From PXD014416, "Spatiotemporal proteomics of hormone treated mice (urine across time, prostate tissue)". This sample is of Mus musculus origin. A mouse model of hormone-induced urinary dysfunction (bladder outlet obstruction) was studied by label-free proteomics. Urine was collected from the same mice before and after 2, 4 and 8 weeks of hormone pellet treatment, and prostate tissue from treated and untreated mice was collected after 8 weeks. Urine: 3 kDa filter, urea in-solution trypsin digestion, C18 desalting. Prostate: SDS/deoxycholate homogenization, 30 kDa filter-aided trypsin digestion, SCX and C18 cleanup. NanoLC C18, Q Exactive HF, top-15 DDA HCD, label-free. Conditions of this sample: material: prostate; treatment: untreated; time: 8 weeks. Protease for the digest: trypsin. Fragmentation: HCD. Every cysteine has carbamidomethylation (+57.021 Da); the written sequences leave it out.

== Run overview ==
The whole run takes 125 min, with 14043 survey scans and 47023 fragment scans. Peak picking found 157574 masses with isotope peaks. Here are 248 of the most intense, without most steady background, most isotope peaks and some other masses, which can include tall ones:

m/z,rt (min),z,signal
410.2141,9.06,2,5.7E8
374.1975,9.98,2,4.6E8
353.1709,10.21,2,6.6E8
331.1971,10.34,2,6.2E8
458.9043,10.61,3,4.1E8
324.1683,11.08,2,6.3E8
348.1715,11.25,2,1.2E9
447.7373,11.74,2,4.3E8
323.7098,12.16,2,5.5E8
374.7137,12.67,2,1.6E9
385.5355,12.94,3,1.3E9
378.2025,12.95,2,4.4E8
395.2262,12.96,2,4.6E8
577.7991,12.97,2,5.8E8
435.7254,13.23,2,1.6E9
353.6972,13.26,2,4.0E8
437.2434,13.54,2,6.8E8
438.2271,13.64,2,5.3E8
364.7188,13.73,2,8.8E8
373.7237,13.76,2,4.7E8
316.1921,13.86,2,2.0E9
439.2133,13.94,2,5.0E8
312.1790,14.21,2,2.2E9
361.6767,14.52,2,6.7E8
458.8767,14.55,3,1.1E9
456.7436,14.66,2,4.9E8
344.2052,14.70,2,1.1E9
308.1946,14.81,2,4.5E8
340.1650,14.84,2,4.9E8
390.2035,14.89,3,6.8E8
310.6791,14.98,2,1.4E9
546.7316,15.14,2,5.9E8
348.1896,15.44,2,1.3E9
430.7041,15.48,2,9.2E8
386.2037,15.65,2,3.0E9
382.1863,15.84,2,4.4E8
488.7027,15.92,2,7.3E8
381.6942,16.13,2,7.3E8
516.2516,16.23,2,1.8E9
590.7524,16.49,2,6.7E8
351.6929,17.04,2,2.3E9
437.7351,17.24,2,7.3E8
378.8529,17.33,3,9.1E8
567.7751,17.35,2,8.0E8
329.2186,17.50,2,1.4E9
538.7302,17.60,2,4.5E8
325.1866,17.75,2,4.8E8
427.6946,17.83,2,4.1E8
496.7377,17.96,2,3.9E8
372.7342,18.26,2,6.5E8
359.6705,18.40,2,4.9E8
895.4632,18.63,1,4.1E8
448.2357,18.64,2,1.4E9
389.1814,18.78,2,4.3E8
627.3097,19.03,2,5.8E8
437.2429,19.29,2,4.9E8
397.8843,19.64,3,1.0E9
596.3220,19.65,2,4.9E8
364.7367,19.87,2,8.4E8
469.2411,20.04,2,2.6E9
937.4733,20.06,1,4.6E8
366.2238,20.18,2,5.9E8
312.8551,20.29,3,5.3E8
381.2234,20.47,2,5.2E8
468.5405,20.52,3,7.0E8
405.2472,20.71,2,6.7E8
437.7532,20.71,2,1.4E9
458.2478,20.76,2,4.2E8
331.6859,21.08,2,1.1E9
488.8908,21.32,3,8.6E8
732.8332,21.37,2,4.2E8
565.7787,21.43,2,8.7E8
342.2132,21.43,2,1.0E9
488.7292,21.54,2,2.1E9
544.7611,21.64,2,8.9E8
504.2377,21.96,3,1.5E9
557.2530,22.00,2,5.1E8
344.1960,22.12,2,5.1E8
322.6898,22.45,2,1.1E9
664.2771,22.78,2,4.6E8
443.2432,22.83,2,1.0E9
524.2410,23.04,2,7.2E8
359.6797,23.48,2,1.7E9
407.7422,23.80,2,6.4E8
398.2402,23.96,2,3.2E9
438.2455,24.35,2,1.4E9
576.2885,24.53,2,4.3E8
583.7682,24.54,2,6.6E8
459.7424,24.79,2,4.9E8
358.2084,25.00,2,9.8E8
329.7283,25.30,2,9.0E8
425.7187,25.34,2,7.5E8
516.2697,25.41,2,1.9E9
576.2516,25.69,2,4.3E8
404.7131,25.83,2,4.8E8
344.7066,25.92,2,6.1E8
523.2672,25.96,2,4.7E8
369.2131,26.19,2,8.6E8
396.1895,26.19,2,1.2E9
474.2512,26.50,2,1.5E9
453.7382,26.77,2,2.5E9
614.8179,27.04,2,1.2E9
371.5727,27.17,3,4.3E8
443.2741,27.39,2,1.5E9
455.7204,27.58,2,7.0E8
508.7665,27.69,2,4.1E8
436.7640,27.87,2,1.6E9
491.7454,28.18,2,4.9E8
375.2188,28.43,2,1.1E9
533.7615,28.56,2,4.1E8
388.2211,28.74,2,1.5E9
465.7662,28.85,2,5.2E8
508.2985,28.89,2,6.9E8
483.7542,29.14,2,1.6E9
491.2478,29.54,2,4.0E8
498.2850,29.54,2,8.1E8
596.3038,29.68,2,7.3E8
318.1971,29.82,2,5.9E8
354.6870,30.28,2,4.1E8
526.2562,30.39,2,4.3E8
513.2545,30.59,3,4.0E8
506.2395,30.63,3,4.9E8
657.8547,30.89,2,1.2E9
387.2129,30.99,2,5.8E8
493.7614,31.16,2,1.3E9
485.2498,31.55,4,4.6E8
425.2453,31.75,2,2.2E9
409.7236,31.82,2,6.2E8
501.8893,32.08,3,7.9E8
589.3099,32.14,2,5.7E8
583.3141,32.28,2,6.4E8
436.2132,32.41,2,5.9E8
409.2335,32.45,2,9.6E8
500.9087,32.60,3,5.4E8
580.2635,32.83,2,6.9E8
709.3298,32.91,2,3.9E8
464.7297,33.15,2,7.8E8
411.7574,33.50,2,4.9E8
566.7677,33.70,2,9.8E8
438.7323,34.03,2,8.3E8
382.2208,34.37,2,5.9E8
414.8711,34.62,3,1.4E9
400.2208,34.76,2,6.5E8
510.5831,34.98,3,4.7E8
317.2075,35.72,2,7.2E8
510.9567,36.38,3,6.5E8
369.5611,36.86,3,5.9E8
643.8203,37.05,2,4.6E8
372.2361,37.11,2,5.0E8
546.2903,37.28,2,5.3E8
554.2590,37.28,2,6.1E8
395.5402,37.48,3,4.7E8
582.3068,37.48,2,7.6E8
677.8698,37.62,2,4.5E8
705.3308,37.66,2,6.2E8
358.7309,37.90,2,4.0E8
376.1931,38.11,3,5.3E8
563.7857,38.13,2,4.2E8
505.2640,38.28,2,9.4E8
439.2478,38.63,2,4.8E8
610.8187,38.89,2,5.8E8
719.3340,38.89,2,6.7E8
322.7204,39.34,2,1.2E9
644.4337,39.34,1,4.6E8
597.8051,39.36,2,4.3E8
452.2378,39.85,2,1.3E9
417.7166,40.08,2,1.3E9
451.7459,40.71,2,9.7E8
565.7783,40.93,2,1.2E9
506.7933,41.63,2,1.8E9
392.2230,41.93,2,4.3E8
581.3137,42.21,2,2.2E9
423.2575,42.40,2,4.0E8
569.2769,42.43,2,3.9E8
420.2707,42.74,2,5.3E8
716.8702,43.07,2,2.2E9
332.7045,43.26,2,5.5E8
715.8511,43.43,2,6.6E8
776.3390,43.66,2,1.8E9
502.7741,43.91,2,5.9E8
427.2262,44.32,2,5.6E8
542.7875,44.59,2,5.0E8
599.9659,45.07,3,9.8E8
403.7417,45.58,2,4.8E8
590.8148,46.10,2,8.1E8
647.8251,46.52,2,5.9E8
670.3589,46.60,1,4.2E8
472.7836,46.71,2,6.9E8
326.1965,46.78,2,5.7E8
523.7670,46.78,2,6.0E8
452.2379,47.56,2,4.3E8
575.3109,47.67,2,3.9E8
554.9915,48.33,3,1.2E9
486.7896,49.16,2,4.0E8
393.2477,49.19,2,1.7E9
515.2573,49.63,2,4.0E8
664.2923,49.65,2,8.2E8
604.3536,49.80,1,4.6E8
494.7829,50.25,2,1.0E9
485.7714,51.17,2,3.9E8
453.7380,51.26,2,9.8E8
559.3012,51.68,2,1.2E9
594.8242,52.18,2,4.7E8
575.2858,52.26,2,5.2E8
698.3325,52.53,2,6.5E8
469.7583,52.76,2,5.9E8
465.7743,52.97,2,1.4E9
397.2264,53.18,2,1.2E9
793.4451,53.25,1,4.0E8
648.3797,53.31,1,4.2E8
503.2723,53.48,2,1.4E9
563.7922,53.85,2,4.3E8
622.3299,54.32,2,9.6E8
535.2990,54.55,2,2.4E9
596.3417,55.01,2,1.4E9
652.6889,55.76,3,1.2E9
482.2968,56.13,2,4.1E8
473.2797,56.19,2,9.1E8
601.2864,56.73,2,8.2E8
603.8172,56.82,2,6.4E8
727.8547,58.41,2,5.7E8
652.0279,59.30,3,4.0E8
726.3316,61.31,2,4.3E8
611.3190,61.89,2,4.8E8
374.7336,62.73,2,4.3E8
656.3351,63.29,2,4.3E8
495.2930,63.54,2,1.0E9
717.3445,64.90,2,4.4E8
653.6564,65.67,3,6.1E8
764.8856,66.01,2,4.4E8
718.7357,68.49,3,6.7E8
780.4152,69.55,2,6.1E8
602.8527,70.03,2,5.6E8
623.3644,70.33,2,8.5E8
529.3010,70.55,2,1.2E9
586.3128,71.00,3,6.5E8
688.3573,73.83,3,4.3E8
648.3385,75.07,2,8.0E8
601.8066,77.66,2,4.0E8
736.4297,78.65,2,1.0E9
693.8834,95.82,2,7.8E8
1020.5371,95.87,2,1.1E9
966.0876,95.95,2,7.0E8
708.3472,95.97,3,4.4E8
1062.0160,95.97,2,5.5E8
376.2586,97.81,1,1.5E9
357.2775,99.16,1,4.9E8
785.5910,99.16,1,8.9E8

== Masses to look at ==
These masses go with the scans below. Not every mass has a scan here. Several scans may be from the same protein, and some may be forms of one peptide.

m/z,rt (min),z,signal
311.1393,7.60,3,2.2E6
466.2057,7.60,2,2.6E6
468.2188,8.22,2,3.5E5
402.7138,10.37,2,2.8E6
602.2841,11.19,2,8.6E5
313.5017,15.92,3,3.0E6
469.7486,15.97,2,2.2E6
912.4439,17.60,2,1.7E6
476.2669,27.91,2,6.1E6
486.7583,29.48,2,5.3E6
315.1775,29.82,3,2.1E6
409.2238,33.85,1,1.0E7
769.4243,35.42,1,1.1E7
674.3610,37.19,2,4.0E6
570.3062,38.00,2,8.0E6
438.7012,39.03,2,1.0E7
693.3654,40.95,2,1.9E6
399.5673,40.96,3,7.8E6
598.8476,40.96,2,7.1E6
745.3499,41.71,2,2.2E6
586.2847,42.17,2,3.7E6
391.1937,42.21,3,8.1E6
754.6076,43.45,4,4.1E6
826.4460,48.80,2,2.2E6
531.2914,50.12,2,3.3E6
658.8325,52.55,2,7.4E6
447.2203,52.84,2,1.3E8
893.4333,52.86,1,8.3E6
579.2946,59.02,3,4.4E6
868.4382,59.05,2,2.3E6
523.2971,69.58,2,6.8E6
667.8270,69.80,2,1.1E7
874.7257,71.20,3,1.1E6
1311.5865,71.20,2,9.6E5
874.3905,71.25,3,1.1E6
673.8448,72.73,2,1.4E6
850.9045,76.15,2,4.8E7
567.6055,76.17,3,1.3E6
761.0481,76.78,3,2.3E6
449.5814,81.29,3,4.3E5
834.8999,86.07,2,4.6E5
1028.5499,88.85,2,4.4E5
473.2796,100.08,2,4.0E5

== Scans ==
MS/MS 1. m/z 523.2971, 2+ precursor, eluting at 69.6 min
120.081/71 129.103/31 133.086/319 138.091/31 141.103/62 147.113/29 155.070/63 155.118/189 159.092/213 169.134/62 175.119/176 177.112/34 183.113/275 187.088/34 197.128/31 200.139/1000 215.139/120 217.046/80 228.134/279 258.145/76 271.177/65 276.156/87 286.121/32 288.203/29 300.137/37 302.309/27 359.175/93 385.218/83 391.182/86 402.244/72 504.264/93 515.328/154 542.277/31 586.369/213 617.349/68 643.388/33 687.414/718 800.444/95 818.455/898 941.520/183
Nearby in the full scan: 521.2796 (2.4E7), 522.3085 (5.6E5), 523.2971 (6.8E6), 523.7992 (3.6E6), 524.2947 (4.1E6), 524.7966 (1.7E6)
Peptide: NLMTALNIR
Chance of being right: 99%
Peak identities:
| m/z | ion |
|---|---|
| 200.139 | a2 |
| 818.455 | y7 |
| 687.414 | y6 |
| 228.134 | b2 |
| 586.369 | y5 |
| 175.119 | y1 |
| 515.328 | y4 |
| 800.444 | y7-H2O |
| 359.175 | b3 |
| 385.218 | y3-NH3 |
| 402.244 | y3 |
| 271.177 | y2-NH3 |
| 288.203 | y2 |

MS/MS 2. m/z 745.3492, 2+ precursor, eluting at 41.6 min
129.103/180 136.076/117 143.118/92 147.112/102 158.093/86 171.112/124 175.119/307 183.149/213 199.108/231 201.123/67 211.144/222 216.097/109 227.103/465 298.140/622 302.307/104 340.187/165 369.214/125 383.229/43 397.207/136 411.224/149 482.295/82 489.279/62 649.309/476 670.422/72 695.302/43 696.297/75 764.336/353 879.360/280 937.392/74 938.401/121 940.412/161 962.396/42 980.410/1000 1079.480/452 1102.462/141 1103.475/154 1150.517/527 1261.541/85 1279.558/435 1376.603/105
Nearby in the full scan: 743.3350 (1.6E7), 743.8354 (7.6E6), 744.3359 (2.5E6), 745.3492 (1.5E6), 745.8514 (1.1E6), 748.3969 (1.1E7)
Peptide: LPEAVTDDCGSLGR
Chance of being right: 99%
Peak identities:
| m/z | ion |
|---|---|
| 980.410 | y9 |
| 298.140 | int(PEA) |
| 1150.517 | y11 |
| 649.309 | y6 |
| 227.103 | int(PE) |
| 1079.480 | y10 |
| 1279.558 | y12 |
| 764.336 | y7 |
| 175.119 | y1 |
| 879.360 | y8 |
| 199.108 | int(PE-CO) |
| 211.144 | b2 |
| 183.149 | a2 |
| 340.187 | b3 |
| 411.224 | b4 |
| 397.207 | int(PEAV) |
| 171.112 | int(AV) |
| 1376.603 | y13 |
| 143.118 | int(AV-CO) |
| 158.093 | y1-NH3 |
| 1261.541 | y12-H2O |
| 201.123 | int(VT) |
| 489.279 | y5 |
| 383.229 | a4 |
| 962.396 | y9-H2O |

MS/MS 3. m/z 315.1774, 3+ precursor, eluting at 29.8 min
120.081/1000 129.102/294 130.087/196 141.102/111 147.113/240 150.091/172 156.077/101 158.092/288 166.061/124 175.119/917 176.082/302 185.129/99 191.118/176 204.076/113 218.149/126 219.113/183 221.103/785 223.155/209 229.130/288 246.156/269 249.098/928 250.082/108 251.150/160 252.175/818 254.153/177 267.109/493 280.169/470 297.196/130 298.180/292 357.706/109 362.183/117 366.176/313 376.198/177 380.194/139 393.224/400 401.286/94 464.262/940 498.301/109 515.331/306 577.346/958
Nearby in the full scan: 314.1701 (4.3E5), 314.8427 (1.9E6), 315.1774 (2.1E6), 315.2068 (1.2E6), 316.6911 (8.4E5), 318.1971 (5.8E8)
Peptide: VEHLAFAR selected as M+1
Chance of being right: 99%
Peak identities:
| m/z | ion |
|---|---|
| 120.081 | immonium F |
| 577.346 | y5 |
| 464.262 | y4 |
| 249.098 | int(EH-H2O) |
| 175.119 | y1 |
| 267.109 | int(EH) |
| 393.224 | y3 |
| 366.176 | b3 |
| 229.130 | y2-NH3 |
| 158.092 | y1-NH3 |
| 246.156 | y2 |
| 223.155 | int(HL-CO) |
| 219.113 | int(AF) |
| 376.198 | y3-NH3 |
| 191.118 | int(AF-CO) |
| 251.150 | int(HL) |
| 380.194 | int(EHL) |
| 362.183 | int(EHL-H2O) |
| 357.706 | y6(2+) |
| 185.129 | int(LA) |

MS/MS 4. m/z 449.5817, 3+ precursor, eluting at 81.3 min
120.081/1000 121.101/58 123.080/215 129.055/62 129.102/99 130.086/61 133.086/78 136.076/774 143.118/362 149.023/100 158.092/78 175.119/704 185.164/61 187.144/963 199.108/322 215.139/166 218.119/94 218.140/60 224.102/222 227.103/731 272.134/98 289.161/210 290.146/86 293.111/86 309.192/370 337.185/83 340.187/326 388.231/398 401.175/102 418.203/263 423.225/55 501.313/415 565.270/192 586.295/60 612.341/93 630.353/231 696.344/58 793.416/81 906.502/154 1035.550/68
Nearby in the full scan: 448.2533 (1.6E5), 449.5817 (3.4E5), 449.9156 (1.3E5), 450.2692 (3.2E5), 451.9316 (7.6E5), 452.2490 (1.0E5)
Peptide: TLPELYELVNR
Chance of being right: 99%
Peak identities:
| m/z | ion |
|---|---|
| 187.144 | a2 |
| 136.076 | immonium Y |
| 227.103 | int(PE) |
| 175.119 | y1 |
| 501.313 | y4 |
| 388.231 | y3 |
| 340.187 | int(LPE) |
| 199.108 | int(PE-CO) |
| 630.353 | y5 |
| 289.161 | y2 |
| 215.139 | b2 |
| 906.502 | y7 |
| 272.134 | y2-NH3 |
| 612.341 | y5-H2O |
| 293.111 | int(YE) |
| 793.416 | y6 |
| 158.092 | y1-NH3 |
| 1035.550 | y8 |
| 423.225 | b4-H2O |

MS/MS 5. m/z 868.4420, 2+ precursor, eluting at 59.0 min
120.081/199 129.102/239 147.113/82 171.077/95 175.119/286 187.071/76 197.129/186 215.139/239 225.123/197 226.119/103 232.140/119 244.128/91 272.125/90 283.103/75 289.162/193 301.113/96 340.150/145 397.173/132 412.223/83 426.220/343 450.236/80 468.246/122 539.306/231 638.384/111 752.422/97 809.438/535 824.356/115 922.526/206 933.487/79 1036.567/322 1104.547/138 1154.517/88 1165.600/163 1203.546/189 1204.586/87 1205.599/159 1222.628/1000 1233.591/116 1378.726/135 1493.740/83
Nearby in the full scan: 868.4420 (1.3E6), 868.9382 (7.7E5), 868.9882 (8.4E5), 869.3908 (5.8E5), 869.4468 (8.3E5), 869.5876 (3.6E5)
Peptide: ELDGVGENLGNVIHNR
Chance of being right: 99%
Peak identities:
| m/z | ion |
|---|---|
| 1222.628 | y11 |
| 809.438 | y7 |
| 426.220 | y3 |
| 1036.567 | y9 |
| 175.119 | y1 |
| 215.139 | a2 |
| 539.306 | y4 |
| 922.526 | y8 |
| 225.123 | b2-H2O |
| 289.162 | y2 |
| 1165.600 | y10 |
| 1205.599 | y11-NH3 |
| 340.150 | b3-H2O |
| 1378.726 | y13 |
| 397.173 | b4-H2O |
| 752.422 | y6 |
| 301.113 | int(GEN) |
| 272.125 | int(DGV) |
| 1493.740 | y14 |
| 187.071 | int(GE) |
| 283.103 | int(GEN-H2O) |

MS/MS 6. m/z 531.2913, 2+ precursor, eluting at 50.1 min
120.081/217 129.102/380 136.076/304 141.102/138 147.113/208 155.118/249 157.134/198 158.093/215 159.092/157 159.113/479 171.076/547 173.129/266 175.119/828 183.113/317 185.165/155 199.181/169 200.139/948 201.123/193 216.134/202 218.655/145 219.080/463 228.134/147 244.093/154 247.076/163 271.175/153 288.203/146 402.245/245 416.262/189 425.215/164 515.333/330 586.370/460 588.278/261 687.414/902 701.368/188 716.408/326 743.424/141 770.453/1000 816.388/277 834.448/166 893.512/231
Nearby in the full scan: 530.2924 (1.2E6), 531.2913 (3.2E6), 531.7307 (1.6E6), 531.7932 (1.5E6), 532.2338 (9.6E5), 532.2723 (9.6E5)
Compared with scan 1, this peptide measures about 15.99 Da heavier. Shared peaks include that scan's b2, y1, y2, y3, y4, y5 and y6. Shifted by that mass: scan 1's y7 to 834.448.
Peptide: NLM(+15.99)TALNIR
Chance of being right: 99%
Peak identities:
| m/z | ion |
|---|---|
| 770.453 | y7-CH4SO |
| 200.139 | a2 |
| 687.414 | y6 |
| 175.119 | y1 |
| 586.370 | y5 |
| 515.333 | y4 |
| 402.245 | y3 |
| 158.093 | y1-NH3 |
| 834.448 | y7 |
| 271.175 | y2-NH3 |
| 228.134 | b2 |
| 288.203 | y2 |

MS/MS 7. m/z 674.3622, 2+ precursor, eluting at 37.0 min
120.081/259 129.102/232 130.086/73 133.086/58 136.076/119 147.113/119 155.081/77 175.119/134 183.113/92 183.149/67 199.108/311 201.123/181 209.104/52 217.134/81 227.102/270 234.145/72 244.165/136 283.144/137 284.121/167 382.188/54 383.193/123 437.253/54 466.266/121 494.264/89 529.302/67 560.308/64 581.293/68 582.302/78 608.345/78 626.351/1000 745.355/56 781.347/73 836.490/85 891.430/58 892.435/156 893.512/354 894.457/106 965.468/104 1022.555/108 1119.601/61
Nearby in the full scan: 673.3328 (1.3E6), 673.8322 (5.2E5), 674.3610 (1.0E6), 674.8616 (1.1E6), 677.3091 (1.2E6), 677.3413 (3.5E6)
Peptide: EVPEGPIPPSTPK
Chance of being right: 99%
Peak identities:
| m/z | ion |
|---|---|
| 626.351 | y6 |
| 893.512 | y9 |
| 199.108 | int(TP) |
| 227.102 | int(PE) |
| 129.102 | y1-H2O |
| 201.123 | a2 |
| 244.165 | y2 |
| 383.193 | int(VPEG) |
| 147.113 | y1 |
| 1022.555 | y10 |
| 494.264 | int(PEGPI) |
| 836.490 | y8 |
| 608.345 | y6-H2O |
| 155.081 | int(GP) |
| 130.086 | y1-NH3 |
| 529.302 | y5 |
| 560.308 | y11(2+) |
| 1119.601 | y11 |

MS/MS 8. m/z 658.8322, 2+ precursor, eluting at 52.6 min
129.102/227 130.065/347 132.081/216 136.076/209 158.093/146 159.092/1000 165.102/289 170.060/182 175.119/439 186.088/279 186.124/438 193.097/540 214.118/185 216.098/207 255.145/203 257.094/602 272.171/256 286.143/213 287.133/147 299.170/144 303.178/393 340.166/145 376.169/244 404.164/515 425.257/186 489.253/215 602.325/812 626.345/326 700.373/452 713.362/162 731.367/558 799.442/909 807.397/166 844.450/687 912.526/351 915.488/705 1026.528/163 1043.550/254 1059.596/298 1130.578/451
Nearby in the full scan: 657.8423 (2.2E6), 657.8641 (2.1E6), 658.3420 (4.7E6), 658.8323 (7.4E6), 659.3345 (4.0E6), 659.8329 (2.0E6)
Peptide: WSQALEGLEQR
Chance of being right: 99%
Peak identities:
| m/z | ion |
|---|---|
| 159.092 | immonium W |
| 602.325 | y5 |
| 915.488 | y8 |
| 844.450 | y7 |
| 731.367 | y6 |
| 1130.578 | y10 |
| 175.119 | y1 |
| 303.178 | y2 |
| 1043.550 | y9 |
| 216.098 | int(SQ) |
| 1026.528 | y9-NH3 |
| 713.362 | y6-H2O |
| 287.133 | int(SQA) |
| 158.093 | y1-NH3 |

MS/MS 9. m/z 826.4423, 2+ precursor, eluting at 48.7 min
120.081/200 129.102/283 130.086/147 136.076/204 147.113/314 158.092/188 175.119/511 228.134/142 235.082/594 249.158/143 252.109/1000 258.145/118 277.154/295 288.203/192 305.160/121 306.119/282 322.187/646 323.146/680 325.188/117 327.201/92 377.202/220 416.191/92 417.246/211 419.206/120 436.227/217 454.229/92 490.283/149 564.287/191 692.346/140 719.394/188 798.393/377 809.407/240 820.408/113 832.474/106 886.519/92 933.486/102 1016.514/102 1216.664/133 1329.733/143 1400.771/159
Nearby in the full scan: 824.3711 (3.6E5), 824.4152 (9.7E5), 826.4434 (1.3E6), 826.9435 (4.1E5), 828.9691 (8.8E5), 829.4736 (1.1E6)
Peptide: NHALQQQLTQLTEK
Chance of being right: 99%
Peak identities:
| m/z | ion |
|---|---|
| 252.109 | b2 |
| 323.146 | b3 |
| 322.187 | int(HAL) |
| 235.082 | b2-NH3 |
| 147.113 | y1 |
| 129.102 | y1-H2O |
| 306.119 | b3-NH3 |
| 377.202 | y3 |
| 436.227 | b4 |
| 564.287 | b5 |
| 719.394 | y6 |
| 1400.771 | y12 |
| 490.283 | y4 |
| 130.086 | y1-NH3 |
| 1329.733 | y11 |
| 692.346 | b6 |
| 419.206 | b4-NH3 |
| 258.145 | y2-H2O |
| 820.408 | b7 |
| 832.474 | y7 |
| 933.486 | b8 |

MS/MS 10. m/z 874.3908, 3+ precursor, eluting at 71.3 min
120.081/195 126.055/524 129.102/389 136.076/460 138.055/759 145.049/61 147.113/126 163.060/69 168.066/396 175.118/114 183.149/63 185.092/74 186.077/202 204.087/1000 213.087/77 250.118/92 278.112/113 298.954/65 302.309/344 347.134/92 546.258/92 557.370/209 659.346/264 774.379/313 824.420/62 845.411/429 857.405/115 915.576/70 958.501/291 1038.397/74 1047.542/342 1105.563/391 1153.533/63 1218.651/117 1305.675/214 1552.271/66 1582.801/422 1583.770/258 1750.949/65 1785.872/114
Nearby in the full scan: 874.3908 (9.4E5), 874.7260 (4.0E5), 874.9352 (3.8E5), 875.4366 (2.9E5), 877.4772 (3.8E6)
Peptide: NYSIFLADINQER plus an N-glycan near 1038 Da; its composition is open
Chance of being right: 90%
Peak identities:
| m/z | ion |
|---|---|
| 204.087 | HexNAc |
| 138.055 | HexNAc fragment |
| 136.076 | immonium Y |
| 845.411 | y7 |
| 1582.801 | Y0 |
| 168.066 | HexNAc-2H2O |
| 1105.563 | y9 |
| 774.379 | y6 |
| 958.501 | y8 |
| 659.346 | y5 |
| 1305.675 | y11 |
| 186.077 | HexNAc-H2O |
| 120.081 | immonium F |
| 1218.651 | y10 |
| 175.118 | y1 |
| 1785.872 | Y1 |
| 278.112 | b2 |
| 347.134 | b3-H2O |
| 250.118 | a2 |
| 546.258 | y4 |

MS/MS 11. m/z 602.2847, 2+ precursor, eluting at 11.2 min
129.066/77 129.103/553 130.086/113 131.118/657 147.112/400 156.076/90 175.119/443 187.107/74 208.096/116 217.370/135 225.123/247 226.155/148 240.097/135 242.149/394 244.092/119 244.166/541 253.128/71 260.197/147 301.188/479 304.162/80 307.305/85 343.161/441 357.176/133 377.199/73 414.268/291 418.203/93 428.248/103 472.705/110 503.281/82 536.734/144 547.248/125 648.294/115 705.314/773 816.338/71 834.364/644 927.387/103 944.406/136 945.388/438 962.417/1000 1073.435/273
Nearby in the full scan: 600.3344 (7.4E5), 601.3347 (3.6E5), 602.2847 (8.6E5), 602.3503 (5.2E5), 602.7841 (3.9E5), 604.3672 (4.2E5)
Peptide: LQQEGTENER
Chance of being right: 99%
Peak identities:
| m/z | ion |
|---|---|
| 962.417 | y8 |
| 705.314 | y6 |
| 834.364 | y7 |
| 175.119 | y1 |
| 945.388 | y8-NH3 |
| 242.149 | b2 |
| 225.123 | b2-NH3 |
| 536.734 | y9-H2O(2+) |
| 944.406 | y8-H2O |
| 547.248 | y4 |
| 244.092 | int(EN) |
| 648.294 | y5 |
| 472.705 | y8-H2O(2+) |
| 418.203 | y3 |
| 304.162 | y2 |
| 816.338 | y7-H2O |

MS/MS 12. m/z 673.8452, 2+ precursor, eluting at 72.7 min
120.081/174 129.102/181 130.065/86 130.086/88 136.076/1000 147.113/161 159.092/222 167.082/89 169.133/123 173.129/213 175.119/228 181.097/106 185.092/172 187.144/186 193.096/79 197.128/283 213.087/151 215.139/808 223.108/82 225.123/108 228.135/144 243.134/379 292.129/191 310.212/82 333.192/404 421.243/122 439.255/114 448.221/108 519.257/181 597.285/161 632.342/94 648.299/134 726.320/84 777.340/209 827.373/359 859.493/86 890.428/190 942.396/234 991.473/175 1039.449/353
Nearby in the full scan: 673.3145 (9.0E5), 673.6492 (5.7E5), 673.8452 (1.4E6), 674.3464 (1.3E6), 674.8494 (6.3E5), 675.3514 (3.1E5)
Peptide: ELLTLEEADWK
Chance of being right: 99%
Peak identities:
| m/z | ion |
|---|---|
| 215.139 | a2 |
| 333.192 | y2 |
| 243.134 | b2 |
| 159.092 | immonium W |
| 777.340 | y6 |
| 890.428 | y7 |
| 519.257 | y4 |
| 129.102 | y1-H2O |
| 991.473 | y8 |
| 147.113 | y1 |
| 648.299 | y5 |
| 439.255 | b4-H2O |
| 448.221 | y3 |
| 225.123 | b2-H2O |
| 130.086 | y1-NH3 |
Further peaks fit a co-eluting peptide: YQLNLPSYPDTECVYR/3 at m/z 673.32, with y1 175.119, b2 292.129, y4 597.285, b5 632.342, y5 726.320, y6 827.373, y7 942.396, y8 1039.449

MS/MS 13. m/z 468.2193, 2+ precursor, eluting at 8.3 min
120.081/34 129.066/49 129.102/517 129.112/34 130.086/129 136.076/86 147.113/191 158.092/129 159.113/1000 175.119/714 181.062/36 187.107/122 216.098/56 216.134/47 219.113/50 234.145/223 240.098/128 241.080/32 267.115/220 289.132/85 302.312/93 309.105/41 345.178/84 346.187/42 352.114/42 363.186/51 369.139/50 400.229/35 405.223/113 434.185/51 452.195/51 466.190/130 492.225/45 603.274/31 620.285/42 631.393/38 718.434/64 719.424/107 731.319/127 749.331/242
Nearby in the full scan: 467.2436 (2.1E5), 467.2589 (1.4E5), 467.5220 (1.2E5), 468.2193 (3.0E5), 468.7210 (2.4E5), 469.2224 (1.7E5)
Peptide: SVEQEESK
Chance of being right: 99%
Peak identities:
| m/z | ion |
|---|---|
| 159.113 | a2 |
| 129.102 | y1-H2O |
| 749.331 | y6 |
| 234.145 | y2 |
| 147.113 | y1 |
| 130.086 | y1-NH3 |
| 731.319 | y6-H2O |
| 187.107 | b2 |
| 345.178 | y3-H2O |
| 363.186 | y3 |
| 216.134 | y2-H2O |
| 492.225 | y4 |
| 620.285 | y5 |

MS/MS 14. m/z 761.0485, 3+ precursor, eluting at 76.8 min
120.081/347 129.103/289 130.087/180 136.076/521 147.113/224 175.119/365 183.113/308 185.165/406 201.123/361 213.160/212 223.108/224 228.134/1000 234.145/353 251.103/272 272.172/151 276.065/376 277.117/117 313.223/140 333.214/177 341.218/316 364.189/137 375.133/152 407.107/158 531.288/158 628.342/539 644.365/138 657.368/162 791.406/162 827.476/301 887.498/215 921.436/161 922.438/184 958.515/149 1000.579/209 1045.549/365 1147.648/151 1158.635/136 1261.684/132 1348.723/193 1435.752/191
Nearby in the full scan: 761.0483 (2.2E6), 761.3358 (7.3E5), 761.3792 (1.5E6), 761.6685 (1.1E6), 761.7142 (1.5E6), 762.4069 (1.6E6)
Peptide: GAVLVCDMSSNFLSRPVDVSK
Chance of being right: 99%
Peak identities:
| m/z | ion |
|---|---|
| 228.134 | b3 |
| 234.145 | y2 |
| 120.081 | immonium F |
| 341.218 | b4 |
| 129.103 | y1-H2O |
| 147.113 | y1 |
| 887.498 | y8 |
| 1000.579 | y9 |
| 1348.723 | y12 |
| 1435.752 | y13 |
| 130.087 | y1-NH3 |
| 333.214 | y3 |
| 921.436 | y16(2+) |
| 407.107 | int(CDM) |
| 375.133 | int(VCD) |
| 1147.648 | y10 |
| 313.223 | a4 |
| 644.365 | y6 |
| 1261.684 | y11 |

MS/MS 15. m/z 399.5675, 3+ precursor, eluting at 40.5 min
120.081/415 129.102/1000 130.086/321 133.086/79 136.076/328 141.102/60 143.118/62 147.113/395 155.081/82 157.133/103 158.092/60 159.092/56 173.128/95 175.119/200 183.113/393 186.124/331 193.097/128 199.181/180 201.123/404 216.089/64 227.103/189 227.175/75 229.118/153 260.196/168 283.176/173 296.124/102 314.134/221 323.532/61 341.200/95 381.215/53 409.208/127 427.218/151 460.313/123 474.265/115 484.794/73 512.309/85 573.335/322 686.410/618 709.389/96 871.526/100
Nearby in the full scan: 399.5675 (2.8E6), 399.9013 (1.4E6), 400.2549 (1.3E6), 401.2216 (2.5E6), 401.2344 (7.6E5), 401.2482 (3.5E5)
Peptide: LDPGKPESILK
Chance of being right: 99%
Peak identities:
| m/z | ion |
|---|---|
| 129.102 | y1-H2O |
| 686.410 | y6 |
| 201.123 | a2 |
| 147.113 | y1 |
| 130.086 | y1-NH3 |
| 314.134 | int(PES) |
| 283.176 | int(PGK) |
| 260.196 | y2 |
| 229.118 | b2 |
| 427.218 | int(PESI) |
| 460.313 | y4 |
| 296.124 | int(PES-H2O) |
| 871.526 | y8 |
| 484.794 | y9(2+) |
| 323.532 | y9(3+) |

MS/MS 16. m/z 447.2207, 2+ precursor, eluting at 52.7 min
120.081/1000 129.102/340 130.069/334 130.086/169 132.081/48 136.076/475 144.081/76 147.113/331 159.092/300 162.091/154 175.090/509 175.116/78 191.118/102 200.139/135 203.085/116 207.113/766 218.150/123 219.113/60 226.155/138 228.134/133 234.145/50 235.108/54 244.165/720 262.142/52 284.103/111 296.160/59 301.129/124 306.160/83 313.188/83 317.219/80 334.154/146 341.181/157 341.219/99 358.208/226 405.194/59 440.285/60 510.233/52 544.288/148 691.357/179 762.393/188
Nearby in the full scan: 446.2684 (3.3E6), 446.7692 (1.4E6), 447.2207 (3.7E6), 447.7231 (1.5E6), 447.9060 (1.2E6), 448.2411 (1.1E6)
Peptide: MAFWNPK
Chance of being right: 99%
Peak identities:
| m/z | ion |
|---|---|
| 120.081 | immonium F |
| 244.165 | y2 |
| 175.090 | a2 |
| 129.102 | y1-H2O |
| 147.113 | y1 |
| 159.092 | immonium W |
| 358.208 | y3 |
| 762.393 | y6 |
| 691.357 | y5 |
| 130.086 | y1-NH3 |
| 341.181 | y3-NH3 |
| 544.288 | y4 |
| 334.154 | int(FW) |
| 226.155 | y2-H2O |
| 301.129 | int(WN) |
| 203.085 | b2 |
| 191.118 | int(AF-CO) |
| 306.160 | int(FW-CO) |
| 219.113 | int(AF) |
| 405.194 | int(AFW) |

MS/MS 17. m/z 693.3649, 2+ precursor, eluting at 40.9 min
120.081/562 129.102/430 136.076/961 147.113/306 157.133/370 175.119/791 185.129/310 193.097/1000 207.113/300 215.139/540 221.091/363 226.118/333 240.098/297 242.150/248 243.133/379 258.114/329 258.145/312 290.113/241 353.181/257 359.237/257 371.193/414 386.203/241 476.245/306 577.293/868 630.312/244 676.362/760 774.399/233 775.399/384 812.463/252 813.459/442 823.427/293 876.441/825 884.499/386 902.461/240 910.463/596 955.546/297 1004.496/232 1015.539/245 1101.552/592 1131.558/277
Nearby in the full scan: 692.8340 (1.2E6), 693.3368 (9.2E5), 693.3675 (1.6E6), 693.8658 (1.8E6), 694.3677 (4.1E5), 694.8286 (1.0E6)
Peptide: IEQLQEQLEQK
Chance of being right: 99%
Peak identities:
| m/z | ion |
|---|---|
| 215.139 | a2 |
| 129.102 | y1-H2O |
| 371.193 | b3 |
| 243.133 | b2 |
| 258.145 | y2-NH3 |
| 147.113 | y1 |
| 353.181 | b3-H2O |
| 1015.539 | y8 |
| 386.203 | y3-H2O |
| 902.461 | y7 |
| 774.399 | y6 |

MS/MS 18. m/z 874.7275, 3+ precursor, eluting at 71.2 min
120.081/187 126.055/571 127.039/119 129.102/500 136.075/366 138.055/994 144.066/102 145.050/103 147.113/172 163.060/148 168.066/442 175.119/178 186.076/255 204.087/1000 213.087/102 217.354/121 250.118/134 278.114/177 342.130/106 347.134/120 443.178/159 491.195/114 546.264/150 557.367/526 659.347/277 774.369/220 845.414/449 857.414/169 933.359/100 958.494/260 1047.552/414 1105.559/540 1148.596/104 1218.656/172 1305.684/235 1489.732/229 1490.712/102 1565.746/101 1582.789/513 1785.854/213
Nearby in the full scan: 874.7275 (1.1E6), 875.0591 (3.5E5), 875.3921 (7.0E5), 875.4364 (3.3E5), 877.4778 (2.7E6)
Peptide: NYSIFLADINQER carrying about 1038 Da of N-glycan of unsettled composition, taking the precursor as the M+1 isotope peak
Chance of being right: 90%
Peak identities:
| m/z | ion |
|---|---|
| 204.087 | HexNAc |
| 138.055 | HexNAc fragment |
| 1105.559 | y9 |
| 1582.789 | Y0 |
| 845.414 | y7 |
| 168.066 | HexNAc-2H2O |
| 136.075 | immonium Y |
| 659.347 | y5 |
| 958.494 | y8 |
| 186.076 | HexNAc-H2O |
| 1305.684 | y11 |
| 774.369 | y6 |
| 1785.854 | Y1 |
| 120.081 | immonium F |
| 175.119 | y1 |
| 278.114 | b2 |
| 1218.656 | y10 |
| 546.264 | y4 |
| 250.118 | a2 |
| 347.134 | b3-H2O |
| 144.066 | HexNAc fragment |

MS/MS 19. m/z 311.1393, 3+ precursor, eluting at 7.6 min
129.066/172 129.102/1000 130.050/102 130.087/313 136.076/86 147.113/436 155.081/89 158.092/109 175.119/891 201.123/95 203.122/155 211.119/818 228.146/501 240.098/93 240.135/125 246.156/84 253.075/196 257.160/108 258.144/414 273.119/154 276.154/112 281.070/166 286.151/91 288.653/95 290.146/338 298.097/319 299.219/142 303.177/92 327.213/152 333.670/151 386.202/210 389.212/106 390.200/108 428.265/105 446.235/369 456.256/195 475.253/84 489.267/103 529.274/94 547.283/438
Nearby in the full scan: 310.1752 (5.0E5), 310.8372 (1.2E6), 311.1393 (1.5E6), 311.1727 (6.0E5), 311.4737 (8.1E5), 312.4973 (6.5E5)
Peptide: SCHTGVDR
Chance of being right: 99%
Peak identities:
| m/z | ion |
|---|---|
| 175.119 | y1 |
| 547.283 | y5 |
| 258.144 | int(TGV) |
| 446.235 | y4 |
| 290.146 | y2 |
| 273.119 | y2-NH3 |
| 333.670 | y6-H2O(2+) |
| 240.135 | int(TGV-H2O) |
| 158.092 | y1-NH3 |
| 389.212 | y3 |
| 529.274 | y5-H2O |

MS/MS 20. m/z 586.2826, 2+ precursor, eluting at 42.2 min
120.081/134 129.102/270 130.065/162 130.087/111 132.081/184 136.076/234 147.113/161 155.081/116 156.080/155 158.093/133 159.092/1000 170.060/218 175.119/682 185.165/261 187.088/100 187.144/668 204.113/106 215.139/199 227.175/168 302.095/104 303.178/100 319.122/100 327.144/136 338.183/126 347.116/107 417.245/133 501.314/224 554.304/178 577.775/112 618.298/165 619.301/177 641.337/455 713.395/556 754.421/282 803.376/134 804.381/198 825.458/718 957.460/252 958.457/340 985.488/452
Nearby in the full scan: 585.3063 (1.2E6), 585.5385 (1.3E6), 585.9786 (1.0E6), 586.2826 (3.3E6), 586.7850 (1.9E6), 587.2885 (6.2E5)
Peptide: WCALSHLER
Chance of being right: 90%
Peak identities:
| m/z | ion |
|---|---|
| 159.092 | immonium W |
| 825.458 | y7 |
| 175.119 | y1 |
| 641.337 | y5 |
| 985.488 | y8 |
| 754.421 | y6 |
| 554.304 | y4 |
| 158.093 | y1-NH3 |
| 417.245 | y3 |
| 338.183 | int(LSH) |
| 577.775 | p-NH3(2+) |
| 347.116 | b2 |
| 319.122 | a2 |
Further peaks fit a co-eluting peptide: LVGPGQWEGAR/2 at m/z 585.31, with y3 303.178, y5 618.298, y7 803.376, y9 957.460

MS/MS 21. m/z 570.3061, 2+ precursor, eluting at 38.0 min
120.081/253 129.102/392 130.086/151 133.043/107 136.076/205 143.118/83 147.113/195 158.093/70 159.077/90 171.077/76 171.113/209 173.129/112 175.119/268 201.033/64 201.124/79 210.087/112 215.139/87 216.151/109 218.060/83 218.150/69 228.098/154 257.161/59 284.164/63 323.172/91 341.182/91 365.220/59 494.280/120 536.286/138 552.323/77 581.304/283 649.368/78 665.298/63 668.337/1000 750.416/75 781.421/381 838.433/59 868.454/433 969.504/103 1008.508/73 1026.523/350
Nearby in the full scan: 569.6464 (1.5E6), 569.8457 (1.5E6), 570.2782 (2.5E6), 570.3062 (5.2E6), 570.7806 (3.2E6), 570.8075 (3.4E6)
Peptide: LGTSLSSGYVR
Chance of being right: 99%
Peak identities:
| m/z | ion |
|---|---|
| 668.337 | y6 |
| 868.454 | y8 |
| 781.421 | y7 |
| 1026.523 | y10 |
| 581.304 | y5 |
| 175.119 | y1 |
| 171.113 | b2 |
| 136.076 | immonium Y |
| 173.129 | int(SL-CO) |
| 969.504 | y9 |
| 341.182 | b4-H2O |
| 159.077 | int(GT) |
| 143.118 | a2 |
| 201.124 | int(SL) |
| 1008.508 | y10-H2O |
| 158.093 | y1-NH3 |
| 257.161 | y2-NH3 |
Further peaks fit a co-eluting peptide: GCTATLGNFAK/2 at m/z 570.28, with y1 147.113, b2 218.060, y2 218.150, y3 365.220, y5 536.286, y6 649.368, y7 750.416

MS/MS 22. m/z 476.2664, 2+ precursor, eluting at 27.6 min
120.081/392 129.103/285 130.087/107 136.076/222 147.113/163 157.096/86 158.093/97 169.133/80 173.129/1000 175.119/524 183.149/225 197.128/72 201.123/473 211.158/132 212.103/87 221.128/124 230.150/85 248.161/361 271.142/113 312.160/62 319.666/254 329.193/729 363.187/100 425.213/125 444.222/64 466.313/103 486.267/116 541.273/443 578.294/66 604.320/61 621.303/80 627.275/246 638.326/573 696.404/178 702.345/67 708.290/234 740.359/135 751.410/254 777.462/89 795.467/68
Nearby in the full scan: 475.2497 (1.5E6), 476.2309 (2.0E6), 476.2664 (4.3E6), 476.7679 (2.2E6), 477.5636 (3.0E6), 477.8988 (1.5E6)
Peptide: TVLPPDGPR
Chance of being right: 99%
Peak identities:
| m/z | ion |
|---|---|
| 173.129 | a2 |
| 329.193 | y3 |
| 638.326 | y6 |
| 175.119 | y1 |
| 201.123 | b2 |
| 541.273 | y5 |
| 319.666 | y6(2+) |
| 751.410 | y7 |
| 271.142 | y5(2+) |
| 158.093 | y1-NH3 |
| 621.303 | y6-NH3 |
| 444.222 | y4 |
Further peaks fit a co-eluting peptide: GGPLSDSYR/2 at m/z 476.23, with b3 212.103, y3 425.213, y5 627.275, y6 740.359

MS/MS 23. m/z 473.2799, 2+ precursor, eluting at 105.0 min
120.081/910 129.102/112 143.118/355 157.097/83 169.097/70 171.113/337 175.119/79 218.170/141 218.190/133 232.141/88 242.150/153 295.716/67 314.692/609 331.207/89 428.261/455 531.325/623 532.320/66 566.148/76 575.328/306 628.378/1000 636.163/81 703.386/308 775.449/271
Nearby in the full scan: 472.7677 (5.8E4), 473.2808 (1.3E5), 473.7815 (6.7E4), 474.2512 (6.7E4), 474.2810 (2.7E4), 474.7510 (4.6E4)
Peptide: not identified

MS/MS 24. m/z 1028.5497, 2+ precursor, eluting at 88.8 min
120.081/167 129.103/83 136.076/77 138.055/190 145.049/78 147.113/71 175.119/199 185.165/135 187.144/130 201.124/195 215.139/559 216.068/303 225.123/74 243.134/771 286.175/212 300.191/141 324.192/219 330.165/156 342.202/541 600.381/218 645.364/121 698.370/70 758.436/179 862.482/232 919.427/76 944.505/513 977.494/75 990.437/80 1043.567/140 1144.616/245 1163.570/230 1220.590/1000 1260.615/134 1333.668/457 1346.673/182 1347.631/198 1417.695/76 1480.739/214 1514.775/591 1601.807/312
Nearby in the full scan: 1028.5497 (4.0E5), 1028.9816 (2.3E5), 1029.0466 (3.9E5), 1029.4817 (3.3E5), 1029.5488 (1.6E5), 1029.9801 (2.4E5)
Peptide: EIVISPASDTVGELEQQLK
Chance of being right: 90%
Peak identities:
| m/z | ion |
|---|---|
| 243.134 | b2 |
| 1514.775 | y14 |
| 215.139 | a2 |
| 342.202 | b3 |
| 944.505 | y8 |
| 1601.807 | y15 |
| 1144.616 | y10 |
| 324.192 | b3-H2O |
| 201.124 | int(IS) |
| 1346.673 | y12 |
| 758.436 | y6 |
| 300.191 | int(VIS) |
| 1043.567 | y9 |
| 645.364 | y5 |
| 129.103 | y1-H2O |
| 1417.695 | y13 |
| 225.123 | b2-H2O |
| 147.113 | y1 |

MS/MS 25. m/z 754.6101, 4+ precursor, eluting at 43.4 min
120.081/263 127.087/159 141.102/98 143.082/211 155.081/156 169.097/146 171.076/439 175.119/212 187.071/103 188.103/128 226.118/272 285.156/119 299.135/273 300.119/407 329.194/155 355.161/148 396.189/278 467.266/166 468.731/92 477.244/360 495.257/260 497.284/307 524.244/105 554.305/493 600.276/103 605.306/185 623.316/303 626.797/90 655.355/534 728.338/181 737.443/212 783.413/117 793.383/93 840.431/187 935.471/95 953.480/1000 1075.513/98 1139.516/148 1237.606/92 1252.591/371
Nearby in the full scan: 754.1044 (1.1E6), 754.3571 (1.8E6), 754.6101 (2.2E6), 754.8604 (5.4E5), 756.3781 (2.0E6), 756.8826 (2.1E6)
Peptide: ADPLDPCMKHFHISIHQQQHNYAAR selected as M+1
Chance of being right: 60%
Other possibilities: anything else (confidence 40%)
Peak identities:
| m/z | ion |
|---|---|
| 1252.591 | y10 |
| 120.081 | immonium F |
| 175.119 | y1 |
| 187.071 | b2 |
| 626.797 | y10(2+) |

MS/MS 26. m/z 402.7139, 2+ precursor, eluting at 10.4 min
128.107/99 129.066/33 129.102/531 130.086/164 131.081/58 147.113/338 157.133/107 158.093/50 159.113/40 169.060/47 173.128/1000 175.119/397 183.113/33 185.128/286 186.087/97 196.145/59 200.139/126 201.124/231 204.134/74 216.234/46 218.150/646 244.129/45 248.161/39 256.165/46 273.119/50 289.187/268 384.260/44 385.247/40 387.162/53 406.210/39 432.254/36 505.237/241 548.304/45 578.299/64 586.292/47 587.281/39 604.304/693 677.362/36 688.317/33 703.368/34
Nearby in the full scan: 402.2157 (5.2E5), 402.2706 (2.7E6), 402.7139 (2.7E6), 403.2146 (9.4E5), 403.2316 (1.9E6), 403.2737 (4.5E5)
Peptide: TVVTNDR
Chance of being right: 95%
Peak identities:
| m/z | ion |
|---|---|
| 173.128 | a2 |
| 604.304 | y5 |
| 175.119 | y1 |
| 505.237 | y4 |
| 201.124 | b2 |
| 387.162 | y3-NH3 |
| 273.119 | y2-NH3 |
| 158.093 | y1-NH3 |
| 586.292 | y5-H2O |
| 587.281 | y5-NH3 |
| 703.368 | y6 |
| 183.113 | b2-H2O |

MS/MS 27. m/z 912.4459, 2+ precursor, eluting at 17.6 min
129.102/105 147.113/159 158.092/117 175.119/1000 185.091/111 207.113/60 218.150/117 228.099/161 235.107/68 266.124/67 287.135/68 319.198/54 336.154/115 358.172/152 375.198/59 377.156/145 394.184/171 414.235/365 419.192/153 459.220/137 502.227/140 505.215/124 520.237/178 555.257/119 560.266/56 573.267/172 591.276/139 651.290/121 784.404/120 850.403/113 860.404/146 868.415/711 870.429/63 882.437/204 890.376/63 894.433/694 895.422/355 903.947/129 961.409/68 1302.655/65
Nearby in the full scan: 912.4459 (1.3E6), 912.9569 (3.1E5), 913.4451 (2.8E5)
Peptide: QQHQEQQALQQSATAK
Chance of being right: 90%
Peak identities:
| m/z | ion |
|---|---|
| 394.184 | b3 |
| 147.113 | y1 |
| 377.156 | b3-NH3 |
| 903.947 | p-NH3(2+) |
| 505.215 | b4-NH3 |
| 651.290 | b5 |
| 218.150 | y2 |
| 129.102 | y1-H2O |
| 961.409 | b8-NH3 |
| 1302.655 | y12 |
| 890.376 | b7-NH3 |
| 319.198 | y3 |

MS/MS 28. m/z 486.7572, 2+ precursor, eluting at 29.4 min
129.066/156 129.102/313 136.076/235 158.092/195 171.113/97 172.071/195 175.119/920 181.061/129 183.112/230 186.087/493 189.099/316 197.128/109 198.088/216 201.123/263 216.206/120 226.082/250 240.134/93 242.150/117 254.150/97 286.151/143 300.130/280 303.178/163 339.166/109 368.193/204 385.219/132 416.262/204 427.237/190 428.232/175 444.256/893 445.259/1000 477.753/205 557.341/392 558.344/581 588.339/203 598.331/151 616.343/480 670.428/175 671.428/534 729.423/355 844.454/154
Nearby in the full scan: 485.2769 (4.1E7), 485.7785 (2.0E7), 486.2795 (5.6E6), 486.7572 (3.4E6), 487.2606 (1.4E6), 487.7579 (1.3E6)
Peptide: QDLEALQR
Chance of being right: 99%
Peak identities:
| m/z | ion |
|---|---|
| 175.119 | y1 |
| 616.343 | y5 |
| 729.423 | y6 |
| 226.082 | b2-H2O |
| 477.753 | p-H2O(2+) |
| 416.262 | y3 |
| 158.092 | y1-NH3 |
| 303.178 | y2 |
| 844.454 | y7 |
| 598.331 | y5-H2O |
| 286.151 | y2-NH3 |
| 339.166 | b3-H2O |

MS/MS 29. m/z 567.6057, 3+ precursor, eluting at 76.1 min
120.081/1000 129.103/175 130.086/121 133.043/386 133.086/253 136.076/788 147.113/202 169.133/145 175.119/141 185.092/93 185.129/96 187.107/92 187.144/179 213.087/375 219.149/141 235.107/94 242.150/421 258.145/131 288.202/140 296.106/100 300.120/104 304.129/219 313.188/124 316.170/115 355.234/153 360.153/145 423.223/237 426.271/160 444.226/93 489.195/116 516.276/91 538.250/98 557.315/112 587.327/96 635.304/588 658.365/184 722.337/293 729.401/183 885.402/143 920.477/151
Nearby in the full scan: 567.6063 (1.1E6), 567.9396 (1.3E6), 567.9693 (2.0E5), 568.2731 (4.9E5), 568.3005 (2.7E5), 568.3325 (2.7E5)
Peptide: IQLAMVCYSPDFEK
Chance of being right: 99%
Peak identities:
| m/z | ion |
|---|---|
| 120.081 | immonium F |
| 136.076 | immonium Y |
| 635.304 | y5 |
| 242.150 | b2 |
| 133.043 | immonium C(cam) |
| 213.087 | int(PD) |
| 722.337 | y6 |
| 423.223 | y3 |
| 147.113 | y1 |
| 129.103 | y1-H2O |
| 426.271 | b4 |
| 355.234 | b3 |
| 360.153 | int(PDF) |
| 885.402 | y7 |
| 258.145 | y2-H2O |
| 313.188 | int(QLA) |
| 130.086 | y1-NH3 |
| 489.195 | int(PDFE) |
| 316.170 | int(LAM) |
| 557.315 | b5 |
| 300.120 | int(SPD) |
| 538.250 | y4 |
| 185.129 | int(LA) |
| 444.226 | int(QLAM) |
| 185.092 | int(SP) |

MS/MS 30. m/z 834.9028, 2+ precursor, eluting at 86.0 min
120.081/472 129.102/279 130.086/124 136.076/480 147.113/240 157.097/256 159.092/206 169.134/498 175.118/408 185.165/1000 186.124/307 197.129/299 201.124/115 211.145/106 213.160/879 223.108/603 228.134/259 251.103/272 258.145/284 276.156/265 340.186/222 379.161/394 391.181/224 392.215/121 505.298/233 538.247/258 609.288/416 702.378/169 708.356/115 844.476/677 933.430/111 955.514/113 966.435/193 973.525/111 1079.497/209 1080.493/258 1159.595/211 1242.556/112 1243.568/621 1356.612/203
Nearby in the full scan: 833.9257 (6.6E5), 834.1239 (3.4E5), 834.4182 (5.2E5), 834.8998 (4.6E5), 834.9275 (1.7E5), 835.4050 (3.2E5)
Peptide: SYQMWEPLELTSGK
Chance of being right: 99%
Peak identities:
| m/z | ion |
|---|---|
| 844.476 | y8 |
| 223.108 | a2 |
| 136.076 | immonium Y |
| 379.161 | b3 |
| 186.124 | y2-H2O |
| 129.102 | y1-H2O |
| 251.103 | b2 |
| 147.113 | y1 |
| 505.298 | y5 |
| 340.186 | int(EPL) |
| 1159.595 | y10 |
| 159.092 | immonium W |
| 130.086 | y1-NH3 |
| 392.215 | y4 |
| 955.514 | y9-H2O |
| 973.525 | y9 |
Further peaks fit a co-eluting peptide: VLVGANFEEVAFDEK/2 at m/z 833.92, with b2 213.160, y2 276.156, y3 391.181, y4 538.247, y5 609.288, y6 708.356, y8 966.435

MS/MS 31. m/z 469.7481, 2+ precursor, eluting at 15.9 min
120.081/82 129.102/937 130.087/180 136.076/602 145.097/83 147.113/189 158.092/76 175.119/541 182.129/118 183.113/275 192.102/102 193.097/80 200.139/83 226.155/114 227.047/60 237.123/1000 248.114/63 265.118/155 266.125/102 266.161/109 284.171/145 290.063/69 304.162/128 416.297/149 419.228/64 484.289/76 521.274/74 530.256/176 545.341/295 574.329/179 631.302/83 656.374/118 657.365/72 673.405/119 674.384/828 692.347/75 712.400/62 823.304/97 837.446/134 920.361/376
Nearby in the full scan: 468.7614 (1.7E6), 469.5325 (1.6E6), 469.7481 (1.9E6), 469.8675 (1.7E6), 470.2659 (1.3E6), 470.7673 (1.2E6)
Peptide: TYEELKR
Chance of being right: 99%
Peak identities:
| m/z | ion |
|---|---|
| 237.123 | a2 |
| 674.384 | y5 |
| 136.076 | immonium Y |
| 175.119 | y1 |
| 545.341 | y4 |
| 265.118 | b2 |
| 416.297 | y3 |
| 837.446 | y6 |
| 656.374 | y5-H2O |
| 158.092 | y1-NH3 |
| 419.228 | y6(2+) |

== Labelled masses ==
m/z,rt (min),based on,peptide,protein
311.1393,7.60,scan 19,SCHTGVDR,Tf
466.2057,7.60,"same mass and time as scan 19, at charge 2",SCHTGVDR,Tf
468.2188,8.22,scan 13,SVEQEESK,Ktn1
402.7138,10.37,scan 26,TVVTNDR,Fuca2
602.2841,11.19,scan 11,LQQEGTENER,Hook1
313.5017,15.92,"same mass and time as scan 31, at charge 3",TYEELKR,Sel1l
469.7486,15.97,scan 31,TYEELKR,Sel1l
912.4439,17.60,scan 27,QQHQEQQALQQSATAK,Eea1
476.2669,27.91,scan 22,TVLPPDGPR,Tf
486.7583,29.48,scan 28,QDLEALQR,Prom2
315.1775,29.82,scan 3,VEHLAFAR selected as M+1,Prom2
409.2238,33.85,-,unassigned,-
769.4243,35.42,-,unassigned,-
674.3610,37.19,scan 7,EVPEGPIPPSTPK,Glb1
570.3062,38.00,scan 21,LGTSLSSGYVR,Gpld1
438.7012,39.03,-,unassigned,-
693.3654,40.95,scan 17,IEQLQEQLEQK,Hook1
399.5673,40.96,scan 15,LDPGKPESILK,Mesd
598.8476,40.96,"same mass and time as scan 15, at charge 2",LDPGKPESILK,Mesd
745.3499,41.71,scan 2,LPEAVTDDCGSLGR,Prom2
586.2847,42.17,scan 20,WCALSHLER,Tf
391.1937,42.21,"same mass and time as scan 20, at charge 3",WCALSHLER,Tf
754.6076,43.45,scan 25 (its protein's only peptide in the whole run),ADPLDPCMKHFHISIHQQQHNYAAR selected as M+1 (uncertain),"Mycl, if the peptide is right (rests on one peptide)"
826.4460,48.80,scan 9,NHALQQQLTQLTEK,Eea1
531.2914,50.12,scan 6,NLM(+15.99)TALNIR,Glb1
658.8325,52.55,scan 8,WSQALEGLEQR,Prom2
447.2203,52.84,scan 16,MAFWNPK,Gstm2
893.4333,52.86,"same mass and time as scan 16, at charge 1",MAFWNPK,Gstm2
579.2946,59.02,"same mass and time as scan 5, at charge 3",ELDGVGENLGNVIHNR,Prom2
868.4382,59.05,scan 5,ELDGVGENLGNVIHNR,Prom2
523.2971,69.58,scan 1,NLMTALNIR,Glb1
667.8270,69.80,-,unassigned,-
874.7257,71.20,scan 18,"NYSIFLADINQER, glycosylated (about 1038 Da of glycan, composition uncertain), taking the precursor as the M+1 isotope peak",Ppt1
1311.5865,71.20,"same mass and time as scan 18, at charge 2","NYSIFLADINQER plus an N-glycan near 1038 Da; its composition is open, taking the precursor as the M+1 isotope peak",Ppt1
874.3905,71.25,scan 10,NYSIFLADINQER plus an N-glycan near 1038 Da; its composition is open,Ppt1
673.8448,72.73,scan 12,ELLTLEEADWK,Gpld1
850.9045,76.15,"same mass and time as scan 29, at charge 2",IQLAMVCYSPDFEK,Gstm2
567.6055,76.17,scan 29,IQLAMVCYSPDFEK,Gstm2
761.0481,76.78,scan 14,GAVLVCDMSSNFLSRPVDVSK,Psat1
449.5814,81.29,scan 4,TLPELYELVNR,Fuca2
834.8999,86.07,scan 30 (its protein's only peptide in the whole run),SYQMWEPLELTSGK,Nat2 (or a close relative) (rests on one peptide)
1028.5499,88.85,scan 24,EIVISPASDTVGELEQQLK,Hook1
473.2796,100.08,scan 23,unassigned,-

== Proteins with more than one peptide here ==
- Scans 1, 6 and 7: 2 peptides of Beta-galactosidase (Glb1, P23780). These scans cover residues 360-372 and 460-468 of its 647 residues.
- Scans 2, 3, 5, 8 and 28: 5 peptides of Prominin-2 (Prom2, Q3UUY6). These scans cover residues 22-43, 225-240, 401-411 and 605-612 of its 835 residues.
- Scans 4 and 26: 2 peptides of Plasma alpha-L-fucosidase (Fuca2, Q99KR8). These scans cover residues 203-213 and 250-256 of its 461 residues.
- Scans 9 and 27: 2 peptides of Early endosome antigen 1 (Eea1, Q8BL66). These scans cover residues 488-503 and 570-583 of its 1411 residues.
- Scans 11, 17 and 24: 3 peptides of Protein Hook homolog 1 (Hook1, Q8BIL5). These scans cover residues 163-181 and 479-499 of its 728 residues.
- Scans 12 and 21: 2 peptides of Phosphatidylinositol-glycan-specific phospholipase D (Gpld1, O70362). These scans cover residues 555-565 and 643-653 of its 837 residues.
- Scans 16 and 29: 2 peptides of Glutathione S-transferase Mu 2 (Gstm2, P15626). These scans cover residues 109-122 and 212-218 of its 218 residues.
- Scans 19, 20 and 22: 3 peptides of Serotransferrin (Tf, Q921I1). These scans cover residues 47-55, 362-370 and 471-478 of its 697 residues.